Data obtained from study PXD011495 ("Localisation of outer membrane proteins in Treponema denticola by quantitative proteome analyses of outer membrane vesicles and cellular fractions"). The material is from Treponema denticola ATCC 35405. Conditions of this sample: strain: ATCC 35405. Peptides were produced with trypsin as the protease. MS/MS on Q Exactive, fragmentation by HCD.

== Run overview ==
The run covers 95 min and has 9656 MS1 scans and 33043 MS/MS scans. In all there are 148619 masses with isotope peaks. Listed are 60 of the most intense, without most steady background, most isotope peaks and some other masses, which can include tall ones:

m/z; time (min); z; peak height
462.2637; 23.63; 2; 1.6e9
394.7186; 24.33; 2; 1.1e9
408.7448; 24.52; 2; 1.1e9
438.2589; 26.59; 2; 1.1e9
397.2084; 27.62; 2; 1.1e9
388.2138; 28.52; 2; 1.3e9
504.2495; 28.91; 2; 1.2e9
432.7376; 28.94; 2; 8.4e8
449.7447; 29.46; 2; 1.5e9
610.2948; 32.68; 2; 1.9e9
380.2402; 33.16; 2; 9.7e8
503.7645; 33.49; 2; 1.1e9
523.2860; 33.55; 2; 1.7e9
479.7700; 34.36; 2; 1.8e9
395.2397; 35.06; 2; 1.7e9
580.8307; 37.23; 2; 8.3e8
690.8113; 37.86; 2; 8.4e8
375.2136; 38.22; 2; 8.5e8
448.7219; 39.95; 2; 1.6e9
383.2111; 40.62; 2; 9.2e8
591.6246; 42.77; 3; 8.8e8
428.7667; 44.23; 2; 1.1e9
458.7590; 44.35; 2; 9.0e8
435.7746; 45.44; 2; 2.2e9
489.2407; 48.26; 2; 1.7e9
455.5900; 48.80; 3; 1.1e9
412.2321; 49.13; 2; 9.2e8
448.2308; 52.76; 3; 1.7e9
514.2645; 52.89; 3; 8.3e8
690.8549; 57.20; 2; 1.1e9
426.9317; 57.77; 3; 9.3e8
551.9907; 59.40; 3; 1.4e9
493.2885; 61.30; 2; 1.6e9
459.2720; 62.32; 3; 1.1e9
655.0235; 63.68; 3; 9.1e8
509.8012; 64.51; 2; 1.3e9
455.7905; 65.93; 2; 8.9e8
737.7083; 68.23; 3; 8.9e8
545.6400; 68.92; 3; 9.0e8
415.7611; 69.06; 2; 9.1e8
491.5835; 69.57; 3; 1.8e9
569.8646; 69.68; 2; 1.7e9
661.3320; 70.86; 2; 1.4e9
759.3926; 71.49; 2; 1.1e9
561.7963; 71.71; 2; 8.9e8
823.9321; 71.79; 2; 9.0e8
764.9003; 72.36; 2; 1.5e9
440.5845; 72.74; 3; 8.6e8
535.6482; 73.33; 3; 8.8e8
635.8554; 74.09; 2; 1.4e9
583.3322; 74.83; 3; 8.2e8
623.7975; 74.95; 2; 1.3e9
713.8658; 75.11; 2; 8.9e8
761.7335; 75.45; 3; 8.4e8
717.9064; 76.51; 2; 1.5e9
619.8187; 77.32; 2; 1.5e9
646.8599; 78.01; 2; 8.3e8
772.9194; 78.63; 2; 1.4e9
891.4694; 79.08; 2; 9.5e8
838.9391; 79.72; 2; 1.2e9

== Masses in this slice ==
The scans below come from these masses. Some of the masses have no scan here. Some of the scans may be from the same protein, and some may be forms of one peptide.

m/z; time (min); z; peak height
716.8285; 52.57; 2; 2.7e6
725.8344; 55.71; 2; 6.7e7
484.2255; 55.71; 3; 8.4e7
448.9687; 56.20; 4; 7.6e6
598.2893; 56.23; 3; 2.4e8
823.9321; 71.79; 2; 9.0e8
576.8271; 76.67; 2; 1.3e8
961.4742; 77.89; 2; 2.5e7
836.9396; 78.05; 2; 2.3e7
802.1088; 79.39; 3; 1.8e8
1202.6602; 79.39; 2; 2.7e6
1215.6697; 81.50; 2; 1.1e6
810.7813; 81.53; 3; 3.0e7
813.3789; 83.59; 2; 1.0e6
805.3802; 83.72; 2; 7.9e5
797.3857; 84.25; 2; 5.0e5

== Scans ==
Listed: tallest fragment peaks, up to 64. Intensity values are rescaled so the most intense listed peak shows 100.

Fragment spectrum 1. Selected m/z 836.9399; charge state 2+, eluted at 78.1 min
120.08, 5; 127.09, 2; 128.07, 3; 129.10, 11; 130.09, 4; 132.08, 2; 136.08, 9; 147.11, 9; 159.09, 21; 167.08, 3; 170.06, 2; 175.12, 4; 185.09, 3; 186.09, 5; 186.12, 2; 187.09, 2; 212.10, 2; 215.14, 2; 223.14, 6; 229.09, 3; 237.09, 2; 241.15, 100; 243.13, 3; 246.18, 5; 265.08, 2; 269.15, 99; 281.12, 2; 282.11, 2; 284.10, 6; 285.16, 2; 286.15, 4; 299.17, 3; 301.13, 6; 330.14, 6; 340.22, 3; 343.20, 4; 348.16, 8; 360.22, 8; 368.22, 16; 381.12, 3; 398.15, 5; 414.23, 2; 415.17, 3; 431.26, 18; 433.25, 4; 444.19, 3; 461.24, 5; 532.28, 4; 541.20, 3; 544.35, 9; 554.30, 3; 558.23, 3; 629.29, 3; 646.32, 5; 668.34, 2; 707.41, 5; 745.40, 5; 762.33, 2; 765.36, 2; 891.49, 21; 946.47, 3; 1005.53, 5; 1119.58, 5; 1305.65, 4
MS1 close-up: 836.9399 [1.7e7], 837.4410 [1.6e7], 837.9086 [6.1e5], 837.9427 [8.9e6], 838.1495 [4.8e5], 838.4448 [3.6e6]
Hits:
1. [Delta:H(2)C(2)]-ELVWNNPSYIANVK	probable
Ions assigned: [(147.11, "y1"), (246.18, "y2"), (360.22, "y3"), (431.26, "y4"), (544.35, "y5"), (707.41, "y6"), (891.49, "y8"), (1005.53, "y9"), (1119.58, "y10"), (1305.65, "y11"), (269.15, "b2"), (368.22, "b3"), (554.30, "b4"), (668.34, "b5"), (129.10, "y1-H2O"), (130.09, "y1-NH3"), (343.20, "y3-NH3"), (414.23, "y4-NH3"), (765.36, "b6-NH3"), (128.07, "a1"), (241.15, "a2"), (340.22, "a3"), (167.08, "int(PS-H2O)"), (185.09, "int(PS)"), (186.09, "int(AN)"), (212.10, "int(NP)"), (229.09, "int(NN)"), (285.16, "int(ANV)"), (286.15, "int(VW)"), (299.17, "int(IAN)"), (301.13, "int(WN)"), (330.14, "int(PSY-H2O)"), (348.16, "int(PSY)"), (415.17, "int(WNN)"), (461.24, "int(PSYI)"), (532.28, "int(PSYIA)"), (646.32, "int(PSYIAN)"), (136.08, "Y immonium"), (159.09, "W immonium")]

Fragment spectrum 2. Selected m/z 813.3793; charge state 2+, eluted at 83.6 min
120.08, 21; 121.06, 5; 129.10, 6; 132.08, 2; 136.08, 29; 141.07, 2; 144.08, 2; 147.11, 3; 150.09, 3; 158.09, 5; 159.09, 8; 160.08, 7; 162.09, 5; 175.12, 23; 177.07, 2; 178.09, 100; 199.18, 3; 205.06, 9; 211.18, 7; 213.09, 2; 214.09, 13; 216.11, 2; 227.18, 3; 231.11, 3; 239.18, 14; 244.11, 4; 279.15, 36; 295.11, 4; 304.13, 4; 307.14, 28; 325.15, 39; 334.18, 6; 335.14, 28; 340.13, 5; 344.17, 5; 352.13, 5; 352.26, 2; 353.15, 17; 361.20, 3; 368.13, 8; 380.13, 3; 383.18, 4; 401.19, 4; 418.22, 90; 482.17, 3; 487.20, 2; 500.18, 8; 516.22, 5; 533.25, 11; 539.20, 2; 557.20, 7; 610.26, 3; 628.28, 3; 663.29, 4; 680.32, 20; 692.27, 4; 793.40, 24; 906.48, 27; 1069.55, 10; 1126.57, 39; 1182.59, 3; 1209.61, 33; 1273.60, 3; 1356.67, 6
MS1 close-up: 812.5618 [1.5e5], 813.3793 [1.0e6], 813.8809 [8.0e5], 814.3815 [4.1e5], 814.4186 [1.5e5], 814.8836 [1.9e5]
Hits:
1. [Acetyl]-YFM[Oxidation]GYLLFDGWR	probable
Ions assigned: [(175.12, "y1"), (361.20, "y2"), (418.22, "y3"), (533.25, "y4"), (680.32, "y5"), (793.40, "y6"), (906.48, "y7"), (1069.55, "y8"), (1126.57, "y9"), (1273.60, "y10"), (353.15, "b2"), (500.18, "b3"), (557.20, "b4"), (158.09, "y1-NH3"), (344.17, "y2-NH3"), (401.19, "y3-NH3"), (516.22, "y4-NH3"), (663.29, "y5-NH3"), (1209.61, "y10-CH4SO"), (1356.67, "y11-CH4SO"), (335.14, "b2-H2O"), (482.17, "b3-H2O"), (539.20, "b4-H2O"), (178.09, "a1"), (325.15, "a2"), (177.07, "int(M[Oxidation]G-CO)"), (199.18, "int(LL-CO)"), (205.06, "int(M[Oxidation]G)"), (216.11, "int(GW-CO)"), (227.18, "int(LL)"), (244.11, "int(GW)"), (295.11, "int(FM[Oxidation])"), (334.18, "int(GYL)"), (352.13, "int(FM[Oxidation]G)"), (368.13, "int(M[Oxidation]GY)"), (120.08, "F immonium"), (136.08, "Y immonium"), (159.09, "W immonium")]

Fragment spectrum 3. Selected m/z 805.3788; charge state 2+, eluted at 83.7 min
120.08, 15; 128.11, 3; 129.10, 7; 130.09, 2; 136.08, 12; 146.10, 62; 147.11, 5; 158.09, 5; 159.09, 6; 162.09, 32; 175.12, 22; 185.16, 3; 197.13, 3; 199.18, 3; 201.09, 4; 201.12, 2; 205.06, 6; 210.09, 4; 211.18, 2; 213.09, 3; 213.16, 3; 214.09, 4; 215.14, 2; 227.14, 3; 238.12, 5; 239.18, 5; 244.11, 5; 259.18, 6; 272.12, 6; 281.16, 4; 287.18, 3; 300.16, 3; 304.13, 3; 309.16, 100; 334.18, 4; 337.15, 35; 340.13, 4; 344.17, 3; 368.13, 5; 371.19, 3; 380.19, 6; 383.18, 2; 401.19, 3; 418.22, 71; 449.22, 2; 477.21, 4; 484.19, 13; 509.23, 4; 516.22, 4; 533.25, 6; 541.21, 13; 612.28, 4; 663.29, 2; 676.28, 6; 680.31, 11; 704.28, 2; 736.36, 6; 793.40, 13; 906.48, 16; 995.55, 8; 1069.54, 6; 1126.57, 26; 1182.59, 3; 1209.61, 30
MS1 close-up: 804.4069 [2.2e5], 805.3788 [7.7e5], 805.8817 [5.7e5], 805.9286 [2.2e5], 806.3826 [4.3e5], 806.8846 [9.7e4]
Against scan 2, this peptide measures about 16.00 Da lighter. The peaks in common include scan 2's y1, y3, y4, y5, y6, y7, y8 and y9. Shifted by that mass: scan 2's b2 to 337.15, b3 to 484.19, b4 to 541.21.
Hits:
1. [Delta:H(2)C(2)]-YFM[Oxidation]GYLLFDGWR	probable
Ions assigned: [(175.12, "y1"), (418.22, "y3"), (533.25, "y4"), (680.31, "y5"), (793.40, "y6"), (906.48, "y7"), (1069.54, "y8"), (1126.57, "y9"), (337.15, "b2"), (484.19, "b3"), (541.21, "b4"), (704.28, "b5"), (158.09, "y1-NH3"), (344.17, "y2-NH3"), (401.19, "y3-NH3"), (516.22, "y4-NH3"), (663.29, "y5-NH3"), (1209.61, "y10-CH4SO"), (477.21, "b4-CH4SO"), (162.09, "a1"), (309.16, "a2"), (676.28, "a5"), (205.06, "int(M[Oxidation]G)"), (244.11, "int(GW)"), (334.18, "int(GYL)"), (368.13, "int(M[Oxidation]GY)"), (120.08, "F immonium"), (136.08, "Y immonium"), (159.09, "W immonium")]

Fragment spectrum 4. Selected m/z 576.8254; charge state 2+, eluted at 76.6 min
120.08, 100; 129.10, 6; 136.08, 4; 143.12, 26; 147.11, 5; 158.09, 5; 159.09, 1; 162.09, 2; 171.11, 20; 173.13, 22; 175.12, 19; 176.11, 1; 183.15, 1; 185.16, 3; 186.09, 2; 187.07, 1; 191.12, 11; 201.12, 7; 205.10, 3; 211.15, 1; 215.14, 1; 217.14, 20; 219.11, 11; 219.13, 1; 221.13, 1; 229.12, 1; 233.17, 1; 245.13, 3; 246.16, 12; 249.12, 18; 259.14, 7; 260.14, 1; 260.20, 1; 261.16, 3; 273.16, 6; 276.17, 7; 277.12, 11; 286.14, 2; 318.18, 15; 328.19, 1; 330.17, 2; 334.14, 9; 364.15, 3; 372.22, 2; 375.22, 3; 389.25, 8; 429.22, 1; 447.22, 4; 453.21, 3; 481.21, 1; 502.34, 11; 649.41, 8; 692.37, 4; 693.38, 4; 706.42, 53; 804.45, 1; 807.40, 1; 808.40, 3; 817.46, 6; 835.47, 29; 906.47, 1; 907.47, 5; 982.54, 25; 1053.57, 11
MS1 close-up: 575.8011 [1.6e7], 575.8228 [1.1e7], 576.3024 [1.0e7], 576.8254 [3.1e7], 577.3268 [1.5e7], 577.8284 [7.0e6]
Hits:
1. VAFEGFLITR	confident
Ions assigned: [(175.12, "y1"), (276.17, "y2"), (389.25, "y3"), (502.34, "y4"), (649.41, "y5"), (706.42, "y6"), (835.47, "y7"), (982.54, "y8"), (1053.57, "y9"), (171.11, "b2"), (318.18, "b3"), (447.22, "b4"), (158.09, "y1-NH3"), (259.14, "y2-NH3"), (372.22, "y3-NH3"), (817.46, "y7-H2O"), (143.12, "a2"), (187.07, "int(EG)"), (191.12, "int(AF-CO)"), (205.10, "int(GF)"), (215.14, "int(IT)"), (219.11, "int(AF)"), (233.17, "int(FL-CO)"), (249.12, "int(FE-CO)"), (261.16, "int(FL)"), (277.12, "int(FE)"), (334.14, "int(FEG)"), (481.21, "int(FEGF)"), (120.08, "F immonium")]

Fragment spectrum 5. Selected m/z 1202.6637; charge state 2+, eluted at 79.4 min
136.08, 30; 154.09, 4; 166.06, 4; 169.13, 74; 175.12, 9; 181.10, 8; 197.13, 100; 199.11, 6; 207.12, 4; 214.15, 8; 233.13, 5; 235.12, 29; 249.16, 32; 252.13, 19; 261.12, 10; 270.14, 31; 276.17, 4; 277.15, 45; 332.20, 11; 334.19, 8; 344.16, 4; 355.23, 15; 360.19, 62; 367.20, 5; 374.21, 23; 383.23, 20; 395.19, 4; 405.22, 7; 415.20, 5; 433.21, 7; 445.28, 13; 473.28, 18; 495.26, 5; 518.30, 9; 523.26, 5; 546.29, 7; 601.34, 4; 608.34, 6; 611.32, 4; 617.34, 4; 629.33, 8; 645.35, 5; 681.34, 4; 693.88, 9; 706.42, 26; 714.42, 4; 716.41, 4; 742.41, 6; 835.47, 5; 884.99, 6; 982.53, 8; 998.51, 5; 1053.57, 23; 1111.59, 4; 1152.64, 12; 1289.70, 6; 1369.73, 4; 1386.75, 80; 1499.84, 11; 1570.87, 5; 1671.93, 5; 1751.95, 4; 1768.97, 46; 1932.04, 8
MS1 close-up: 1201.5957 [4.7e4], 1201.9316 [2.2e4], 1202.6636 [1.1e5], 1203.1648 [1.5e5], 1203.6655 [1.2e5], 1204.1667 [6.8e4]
Compared with scan 4, the neutral mass is about 1251.68 Da heavier. The peaks in common include scan 4's y1, y2, y6, y7, y8 and y9.
Hits:
1. LYPVYPTALPHVAFEGFLITR	confident
Ions assigned: [(175.12, "y1"), (276.17, "y2"), (706.42, "y6"), (835.47, "y7"), (982.53, "y8"), (1053.57, "y9"), (1152.64, "y10"), (1289.70, "y11"), (645.35, "y11^2"), (1386.75, "y12"), (693.88, "y12^2"), (1499.84, "y13"), (1570.87, "y14"), (1671.93, "y15"), (1768.97, "y16"), (884.99, "y16^2"), (1932.04, "y17"), (277.15, "b2"), (374.21, "b3"), (473.28, "b4"), (1369.73, "y12-NH3"), (1751.95, "y16-NH3"), (249.16, "a2"), (445.28, "a4"), (169.13, "int(PV-CO)"), (181.10, "int(PT-H2O)"), (197.13, "int(PV)"), (199.11, "int(PT)"), (207.12, "int(PH-CO)"), (233.13, "int(YP-CO)"), (235.12, "int(PH)"), (252.13, "int(PTA-H2O)"), (261.12, "int(YP)"), (270.14, "int(PTA)"), (334.19, "int(PHV)"), (360.19, "int(YPV)"), (383.23, "int(PTAL)"), (405.22, "int(PHVA)"), (433.21, "int(YPTA)"), (523.26, "int(YPVY)"), (617.34, "int(PTALPH)"), (629.33, "int(PVYPTA)"), (681.34, "int(PHVAFE)"), (136.08, "Y immonium")]

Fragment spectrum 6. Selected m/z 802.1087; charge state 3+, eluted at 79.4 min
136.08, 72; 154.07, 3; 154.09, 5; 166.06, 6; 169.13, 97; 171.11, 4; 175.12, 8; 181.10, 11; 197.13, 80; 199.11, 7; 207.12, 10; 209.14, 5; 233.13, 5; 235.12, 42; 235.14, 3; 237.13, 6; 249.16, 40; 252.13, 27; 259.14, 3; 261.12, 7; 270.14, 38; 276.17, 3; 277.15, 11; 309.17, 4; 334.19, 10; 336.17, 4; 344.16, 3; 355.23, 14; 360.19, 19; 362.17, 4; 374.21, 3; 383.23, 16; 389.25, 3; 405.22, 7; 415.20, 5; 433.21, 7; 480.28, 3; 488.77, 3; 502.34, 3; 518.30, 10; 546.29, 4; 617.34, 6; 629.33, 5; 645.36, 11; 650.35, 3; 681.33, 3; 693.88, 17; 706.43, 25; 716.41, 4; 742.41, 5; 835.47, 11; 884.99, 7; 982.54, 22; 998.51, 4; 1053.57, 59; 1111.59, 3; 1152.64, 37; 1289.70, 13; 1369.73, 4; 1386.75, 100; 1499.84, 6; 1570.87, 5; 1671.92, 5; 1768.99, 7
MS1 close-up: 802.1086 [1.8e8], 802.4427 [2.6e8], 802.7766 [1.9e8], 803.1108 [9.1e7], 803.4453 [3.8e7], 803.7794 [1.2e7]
Same neutral mass as scan 5, at another charge and at about the same time. Recurring here: that scan's y11^2, y12, y12^2, y13, y14, y15, y16 and y16^2.
Hits:
1. LYPVYPTALPHVAFEGFLITR	confident
Ions assigned: [(175.12, "y1"), (276.17, "y2"), (389.25, "y3"), (502.34, "y4"), (706.43, "y6"), (835.47, "y7"), (982.54, "y8"), (1053.57, "y9"), (1152.64, "y10"), (1289.70, "y11"), (645.36, "y11^2"), (1386.75, "y12"), (693.88, "y12^2"), (1499.84, "y13"), (1570.87, "y14"), (1671.92, "y15"), (1768.99, "y16"), (884.99, "y16^2"), (277.15, "b2"), (374.21, "b3"), (1369.73, "y12-NH3"), (259.14, "b2-H2O"), (249.16, "a2"), (169.13, "int(PV-CO)"), (171.11, "int(VA)"), (181.10, "int(PT-H2O)"), (197.13, "int(PV)"), (199.11, "int(PT)"), (207.12, "int(PH-CO)"), (209.14, "int(HV-CO)"), (233.13, "int(YP-CO)"), (235.12, "int(PH)"), (237.13, "int(HV)"), (252.13, "int(PTA-H2O)"), (261.12, "int(YP)"), (270.14, "int(PTA)"), (334.19, "int(PHV)"), (344.16, "int(YPT-H2O)"), (360.19, "int(YPV)"), (362.17, "int(YPT)"), (383.23, "int(PTAL)"), (405.22, "int(PHVA)"), (433.21, "int(YPTA)"), (480.28, "int(PTALP)"), (617.34, "int(PTALPH)"), (629.33, "int(PVYPTA)"), (681.33, "int(PHVAFE)"), (136.08, "Y immonium")]

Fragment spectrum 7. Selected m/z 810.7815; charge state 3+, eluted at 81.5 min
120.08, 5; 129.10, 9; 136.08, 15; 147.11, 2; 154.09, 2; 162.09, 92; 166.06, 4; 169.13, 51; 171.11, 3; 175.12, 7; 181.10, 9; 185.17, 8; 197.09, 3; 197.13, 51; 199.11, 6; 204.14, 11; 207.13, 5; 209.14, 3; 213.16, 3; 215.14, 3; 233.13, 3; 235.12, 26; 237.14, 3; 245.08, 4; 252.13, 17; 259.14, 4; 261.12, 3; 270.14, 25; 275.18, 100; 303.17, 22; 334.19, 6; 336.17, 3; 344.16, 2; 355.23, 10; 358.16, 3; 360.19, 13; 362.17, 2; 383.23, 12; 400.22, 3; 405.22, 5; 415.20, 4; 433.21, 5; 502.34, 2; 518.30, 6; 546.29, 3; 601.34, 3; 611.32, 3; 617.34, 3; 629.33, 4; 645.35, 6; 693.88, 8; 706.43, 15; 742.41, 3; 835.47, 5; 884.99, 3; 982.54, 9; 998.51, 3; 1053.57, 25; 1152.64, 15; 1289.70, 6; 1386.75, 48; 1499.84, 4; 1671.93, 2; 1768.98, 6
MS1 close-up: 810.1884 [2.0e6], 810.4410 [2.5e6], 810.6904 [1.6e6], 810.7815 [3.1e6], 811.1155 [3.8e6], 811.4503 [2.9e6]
Compared with scan 5, this peptide measures about 26.01 Da heavier. Shared peaks include that scan's y11, y11^2, y12, y12^2, y13, y15, y16 and y16^2. Shifted by that mass: scan 5's b2 to 303.17, b3 to 400.22.
Hits:
1. [Delta:H(2)C(2)]-LYPVYPTALPHVAFEGFLITR	probable
Ions assigned: [(175.12, "y1"), (502.34, "y4"), (706.43, "y6"), (835.47, "y7"), (982.54, "y8"), (1053.57, "y9"), (1152.64, "y10"), (1289.70, "y11"), (645.35, "y11^2"), (1386.75, "y12"), (693.88, "y12^2"), (1499.84, "y13"), (1671.93, "y15"), (1768.98, "y16"), (884.99, "y16^2"), (303.17, "b2"), (400.22, "b3"), (259.14, "y2-NH3"), (275.18, "a2"), (169.13, "int(PV-CO)"), (171.11, "int(VA)"), (181.10, "int(PT-H2O)"), (197.13, "int(PV)"), (199.11, "int(PT)"), (207.13, "int(PH-CO)"), (209.14, "int(HV-CO)"), (215.14, "int(IT)"), (233.13, "int(YP-CO)"), (235.12, "int(PH)"), (237.14, "int(HV)"), (252.13, "int(PTA-H2O)"), (261.12, "int(YP)"), (270.14, "int(PTA)"), (334.19, "int(PHV)"), (344.16, "int(YPT-H2O)"), (360.19, "int(YPV)"), (362.17, "int(YPT)"), (383.23, "int(PTAL)"), (433.21, "int(YPTA)"), (617.34, "int(PTALPH)"), (629.33, "int(PVYPTA)"), (120.08, "F immonium"), (136.08, "Y immonium")]

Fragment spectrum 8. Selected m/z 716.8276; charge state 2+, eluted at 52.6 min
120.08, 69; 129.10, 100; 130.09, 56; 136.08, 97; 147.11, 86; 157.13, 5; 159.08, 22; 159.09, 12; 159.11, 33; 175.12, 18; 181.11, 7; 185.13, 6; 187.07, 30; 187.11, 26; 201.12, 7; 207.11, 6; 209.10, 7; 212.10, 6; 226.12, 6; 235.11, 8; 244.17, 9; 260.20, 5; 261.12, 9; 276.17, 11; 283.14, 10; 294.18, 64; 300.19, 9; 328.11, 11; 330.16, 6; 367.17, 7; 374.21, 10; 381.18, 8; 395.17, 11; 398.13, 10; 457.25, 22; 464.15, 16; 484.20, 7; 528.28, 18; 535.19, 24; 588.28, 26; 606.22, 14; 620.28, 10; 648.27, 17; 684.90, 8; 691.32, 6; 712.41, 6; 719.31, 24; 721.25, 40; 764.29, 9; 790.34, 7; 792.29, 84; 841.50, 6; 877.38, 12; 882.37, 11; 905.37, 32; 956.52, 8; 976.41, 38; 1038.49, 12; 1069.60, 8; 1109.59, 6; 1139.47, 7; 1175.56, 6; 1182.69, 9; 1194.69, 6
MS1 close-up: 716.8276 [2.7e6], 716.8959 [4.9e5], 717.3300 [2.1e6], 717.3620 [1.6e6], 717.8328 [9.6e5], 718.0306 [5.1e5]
Hits:
1. DAAHD[Dehydrated]GGDAIAYFK	possible
2. DAAHDGGD[Dehydrated]AIAYFK	unlikely
Ions assigned for the leading candidate: [(147.11, "y1"), (294.18, "y2"), (457.25, "y3"), (528.28, "y4"), (712.41, "y6"), (1038.49, "y10"), (1175.56, "y11"), (588.28, "y11^2"), (187.07, "b2"), (395.17, "b4"), (606.22, "b7"), (721.25, "b8"), (792.29, "b9"), (905.37, "b10"), (976.41, "b11"), (1139.47, "b12"), (129.10, "y1-H2O"), (130.09, "y1-NH3"), (276.17, "y2-H2O"), (159.08, "a2"), (367.17, "a4"), (764.29, "a9"), (877.38, "a10"), (157.13, "int(AI-CO)"), (181.11, "int(AH-CO)"), (185.13, "int(AI)"), (207.11, "int(AY-CO)"), (209.10, "int(AH)"), (235.11, "int(AY)"), (120.08, "F immonium"), (136.08, "Y immonium")]

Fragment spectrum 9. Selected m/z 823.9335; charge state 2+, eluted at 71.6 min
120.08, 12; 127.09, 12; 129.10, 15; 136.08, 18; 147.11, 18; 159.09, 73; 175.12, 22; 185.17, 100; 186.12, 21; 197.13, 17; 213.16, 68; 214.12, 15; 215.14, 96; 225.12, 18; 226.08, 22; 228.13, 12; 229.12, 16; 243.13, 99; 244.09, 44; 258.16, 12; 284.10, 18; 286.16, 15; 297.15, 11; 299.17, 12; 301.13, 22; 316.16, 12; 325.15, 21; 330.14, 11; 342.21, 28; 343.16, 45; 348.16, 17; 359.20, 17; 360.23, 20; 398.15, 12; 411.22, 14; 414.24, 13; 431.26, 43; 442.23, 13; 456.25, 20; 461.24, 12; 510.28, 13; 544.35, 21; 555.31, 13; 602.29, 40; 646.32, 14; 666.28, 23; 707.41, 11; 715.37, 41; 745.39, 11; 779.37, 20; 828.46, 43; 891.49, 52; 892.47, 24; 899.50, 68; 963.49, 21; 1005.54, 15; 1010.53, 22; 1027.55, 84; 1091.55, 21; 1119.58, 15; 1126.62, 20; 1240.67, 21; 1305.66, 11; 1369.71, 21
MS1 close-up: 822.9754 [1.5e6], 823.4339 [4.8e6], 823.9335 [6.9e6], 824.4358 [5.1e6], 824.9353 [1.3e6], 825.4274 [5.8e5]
Relative to scan 1, the neutral mass is about 26.01 Da lighter. Recurring here: that scan's y3, y4, y5, y6, y8, y9, y10 and y11. Shifted by that mass: that scan's b2 to 243.13, b3 to 342.21.
Hits:
1. ELVWNNPSYIANVK	confident
Ions assigned: [(147.11, "y1"), (360.23, "y3"), (431.26, "y4"), (544.35, "y5"), (707.41, "y6"), (891.49, "y8"), (1005.54, "y9"), (1119.58, "y10"), (1305.66, "y11"), (243.13, "b2"), (342.21, "b3"), (129.10, "y1-H2O"), (414.24, "y4-NH3"), (225.12, "b2-H2O"), (215.14, "a2"), (299.17, "int(IAN)"), (330.14, "int(PSY-H2O)"), (348.16, "int(PSY)"), (461.24, "int(PSYI)"), (646.32, "int(PSYIAN)"), (136.08, "Y immonium"), (159.09, "W immonium")]

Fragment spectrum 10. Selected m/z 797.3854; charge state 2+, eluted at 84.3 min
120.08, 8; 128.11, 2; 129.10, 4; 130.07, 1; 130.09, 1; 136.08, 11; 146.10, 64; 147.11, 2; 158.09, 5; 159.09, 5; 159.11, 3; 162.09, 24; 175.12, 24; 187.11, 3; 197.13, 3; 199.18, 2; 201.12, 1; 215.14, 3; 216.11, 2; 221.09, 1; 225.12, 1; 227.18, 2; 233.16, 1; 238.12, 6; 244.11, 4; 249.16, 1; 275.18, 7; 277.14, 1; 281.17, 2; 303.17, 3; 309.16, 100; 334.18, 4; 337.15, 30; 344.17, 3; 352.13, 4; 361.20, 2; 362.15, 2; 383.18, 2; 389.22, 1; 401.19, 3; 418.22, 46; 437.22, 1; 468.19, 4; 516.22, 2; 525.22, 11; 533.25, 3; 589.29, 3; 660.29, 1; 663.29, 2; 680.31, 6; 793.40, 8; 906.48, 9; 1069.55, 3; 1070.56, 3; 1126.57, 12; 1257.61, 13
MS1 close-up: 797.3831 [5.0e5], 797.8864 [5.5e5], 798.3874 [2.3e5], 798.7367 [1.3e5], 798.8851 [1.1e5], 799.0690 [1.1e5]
Compared with scan 3, the neutral mass is about 15.99 Da lighter. The peaks in common include scan 3's y1, y3, y4, y5, y6, y7, y8 and y9. Shifted by that mass: scan 3's b3 to 468.19, b4 to 525.22.
Hits:
1. [Delta:H(2)C(2)]-YFMGYLLFDGWR	probable
Ions assigned: [(175.12, "y1"), (361.20, "y2"), (418.22, "y3"), (533.25, "y4"), (680.31, "y5"), (793.40, "y6"), (906.48, "y7"), (1069.55, "y8"), (1126.57, "y9"), (1257.61, "y10"), (337.15, "b2"), (468.19, "b3"), (525.22, "b4"), (158.09, "y1-NH3"), (344.17, "y2-NH3"), (401.19, "y3-NH3"), (516.22, "y4-NH3"), (663.29, "y5-NH3"), (162.09, "a1"), (309.16, "a2"), (199.18, "int(LL-CO)"), (216.11, "int(GW-CO)"), (221.09, "int(GY)"), (227.18, "int(LL)"), (244.11, "int(GW)"), (334.18, "int(GYL)"), (352.13, "int(MGY)"), (120.08, "F immonium"), (136.08, "Y immonium"), (159.09, "W immonium"), (1070.56, "y8+i")]

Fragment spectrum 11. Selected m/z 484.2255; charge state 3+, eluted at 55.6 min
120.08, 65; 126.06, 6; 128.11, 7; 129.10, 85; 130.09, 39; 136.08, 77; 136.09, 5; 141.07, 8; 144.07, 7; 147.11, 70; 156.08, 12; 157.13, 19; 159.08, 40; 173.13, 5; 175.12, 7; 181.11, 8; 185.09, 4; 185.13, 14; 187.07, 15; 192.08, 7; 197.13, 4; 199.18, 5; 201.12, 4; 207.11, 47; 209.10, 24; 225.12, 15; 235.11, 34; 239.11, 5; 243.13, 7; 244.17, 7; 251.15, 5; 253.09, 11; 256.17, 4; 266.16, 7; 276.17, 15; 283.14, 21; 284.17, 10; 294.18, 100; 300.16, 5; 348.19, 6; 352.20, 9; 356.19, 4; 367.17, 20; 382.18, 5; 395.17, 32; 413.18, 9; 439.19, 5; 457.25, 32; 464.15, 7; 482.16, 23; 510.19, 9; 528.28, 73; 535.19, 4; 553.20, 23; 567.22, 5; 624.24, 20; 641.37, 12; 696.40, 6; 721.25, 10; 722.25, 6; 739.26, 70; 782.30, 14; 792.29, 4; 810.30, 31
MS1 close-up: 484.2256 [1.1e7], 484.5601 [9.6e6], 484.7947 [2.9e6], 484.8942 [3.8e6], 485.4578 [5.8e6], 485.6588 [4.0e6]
Hits:
1. DAAHDGGDAIAYFK	confident
Ions assigned: [(147.11, "y1"), (294.18, "y2"), (457.25, "y3"), (528.28, "y4"), (641.37, "y5"), (187.07, "b2"), (395.17, "b4"), (510.19, "b5"), (567.22, "b6"), (624.24, "b7"), (739.26, "b8"), (810.30, "b9"), (129.10, "y1-H2O"), (130.09, "y1-NH3"), (276.17, "y2-H2O"), (348.19, "y6-NH3^2"), (721.25, "b8-H2O"), (792.29, "b9-H2O"), (159.08, "a2"), (367.17, "a4"), (782.30, "a9"), (157.13, "int(AI-CO)"), (181.11, "int(AH-CO)"), (185.13, "int(AI)"), (207.11, "int(AY-CO)"), (209.10, "int(AH)"), (235.11, "int(AY)"), (253.09, "int(HD)"), (256.17, "int(AIA)"), (300.16, "int(DAI)"), (382.18, "int(AYF)"), (120.08, "F immonium"), (136.08, "Y immonium")]

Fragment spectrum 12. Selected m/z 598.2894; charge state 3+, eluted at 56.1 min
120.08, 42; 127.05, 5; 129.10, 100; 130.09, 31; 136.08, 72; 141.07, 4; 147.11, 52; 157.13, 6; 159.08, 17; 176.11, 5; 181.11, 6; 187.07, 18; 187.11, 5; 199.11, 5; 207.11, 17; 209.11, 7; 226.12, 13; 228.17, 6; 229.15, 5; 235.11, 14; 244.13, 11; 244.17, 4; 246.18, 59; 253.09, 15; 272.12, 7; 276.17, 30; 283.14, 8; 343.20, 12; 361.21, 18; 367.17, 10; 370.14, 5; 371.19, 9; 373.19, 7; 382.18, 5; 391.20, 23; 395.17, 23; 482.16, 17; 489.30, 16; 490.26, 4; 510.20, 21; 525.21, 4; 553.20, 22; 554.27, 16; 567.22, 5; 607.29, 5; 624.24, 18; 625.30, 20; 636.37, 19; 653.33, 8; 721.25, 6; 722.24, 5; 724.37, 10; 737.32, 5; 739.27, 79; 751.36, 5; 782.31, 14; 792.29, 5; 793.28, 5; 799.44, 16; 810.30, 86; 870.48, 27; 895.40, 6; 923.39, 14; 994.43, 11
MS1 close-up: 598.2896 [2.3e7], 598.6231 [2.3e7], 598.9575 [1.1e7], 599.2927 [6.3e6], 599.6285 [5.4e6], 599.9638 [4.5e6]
Compared with scan 11, this peptide measures about 342.19 Da heavier. Shared peaks include that scan's b2, b4, b5, b6, b7, b8, b9 and y1. Moved by the same mass: scan 11's y2 to 636.37 (y5 here), y3 to 799.44 (y6 here), y4 to 870.48 (y7 here).
Hits:
1. DAAHDGGDAIAYFKDVK	confident
Ions assigned: [(147.11, "y1"), (246.18, "y2"), (361.21, "y3"), (181.11, "y3^2"), (489.30, "y4"), (636.37, "y5"), (799.44, "y6"), (870.48, "y7"), (187.07, "b2"), (395.17, "b4"), (510.20, "b5"), (567.22, "b6"), (624.24, "b7"), (739.27, "b8"), (370.14, "b8^2"), (810.30, "b9"), (923.39, "b10"), (129.10, "y1-H2O"), (130.09, "y1-NH3"), (228.17, "y2-H2O"), (229.15, "y2-NH3"), (343.20, "y3-H2O"), (721.25, "b8-H2O"), (792.29, "b9-H2O"), (159.08, "a2"), (367.17, "a4"), (782.31, "a9"), (207.11, "int(AY-CO)"), (235.11, "int(AY)"), (244.13, "int(KD)"), (253.09, "int(HD)"), (276.17, "int(FK)"), (371.19, "int(DAIA)"), (382.18, "int(AYF)"), (391.20, "int(FKD)"), (490.26, "int(FKDV)"), (120.08, "F immonium"), (136.08, "Y immonium")]

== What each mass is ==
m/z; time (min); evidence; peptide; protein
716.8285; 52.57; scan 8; DAAHD[Dehydrated]GGDAIAYFK (site uncertain); flaA
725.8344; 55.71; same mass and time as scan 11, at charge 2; DAAHDGGDAIAYFK; flaA
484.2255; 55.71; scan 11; DAAHDGGDAIAYFK; flaA
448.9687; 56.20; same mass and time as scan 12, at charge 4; DAAHDGGDAIAYFKDVK; flaA
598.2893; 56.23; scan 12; DAAHDGGDAIAYFKDVK; flaA
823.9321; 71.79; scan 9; ELVWNNPSYIANVK; flaA
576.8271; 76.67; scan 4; VAFEGFLITR; flaA
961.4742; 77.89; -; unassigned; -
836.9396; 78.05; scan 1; [Delta:H(2)C(2)]-ELVWNNPSYIANVK; flaA
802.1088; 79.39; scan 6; LYPVYPTALPHVAFEGFLITR; flaA
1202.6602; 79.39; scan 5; LYPVYPTALPHVAFEGFLITR; flaA
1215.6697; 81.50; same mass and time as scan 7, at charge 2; [Delta:H(2)C(2)]-LYPVYPTALPHVAFEGFLITR; flaA
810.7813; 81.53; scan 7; [Delta:H(2)C(2)]-LYPVYPTALPHVAFEGFLITR; flaA
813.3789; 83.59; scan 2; [Acetyl]-YFM[Oxidation]GYLLFDGWR; flaA
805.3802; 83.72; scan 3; [Delta:H(2)C(2)]-YFM[Oxidation]GYLLFDGWR; flaA
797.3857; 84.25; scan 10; [Delta:H(2)C(2)]-YFMGYLLFDGWR; flaA

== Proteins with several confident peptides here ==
- Scans 1, 2, 3, 4, 5, 6, 7, 8, 9, 10, 11 and 12: 6 peptides of Flagellar filament outer layer protein (flaA, Q73M00). These scans cover residues 212-237 and 243-280 of its 349 residues.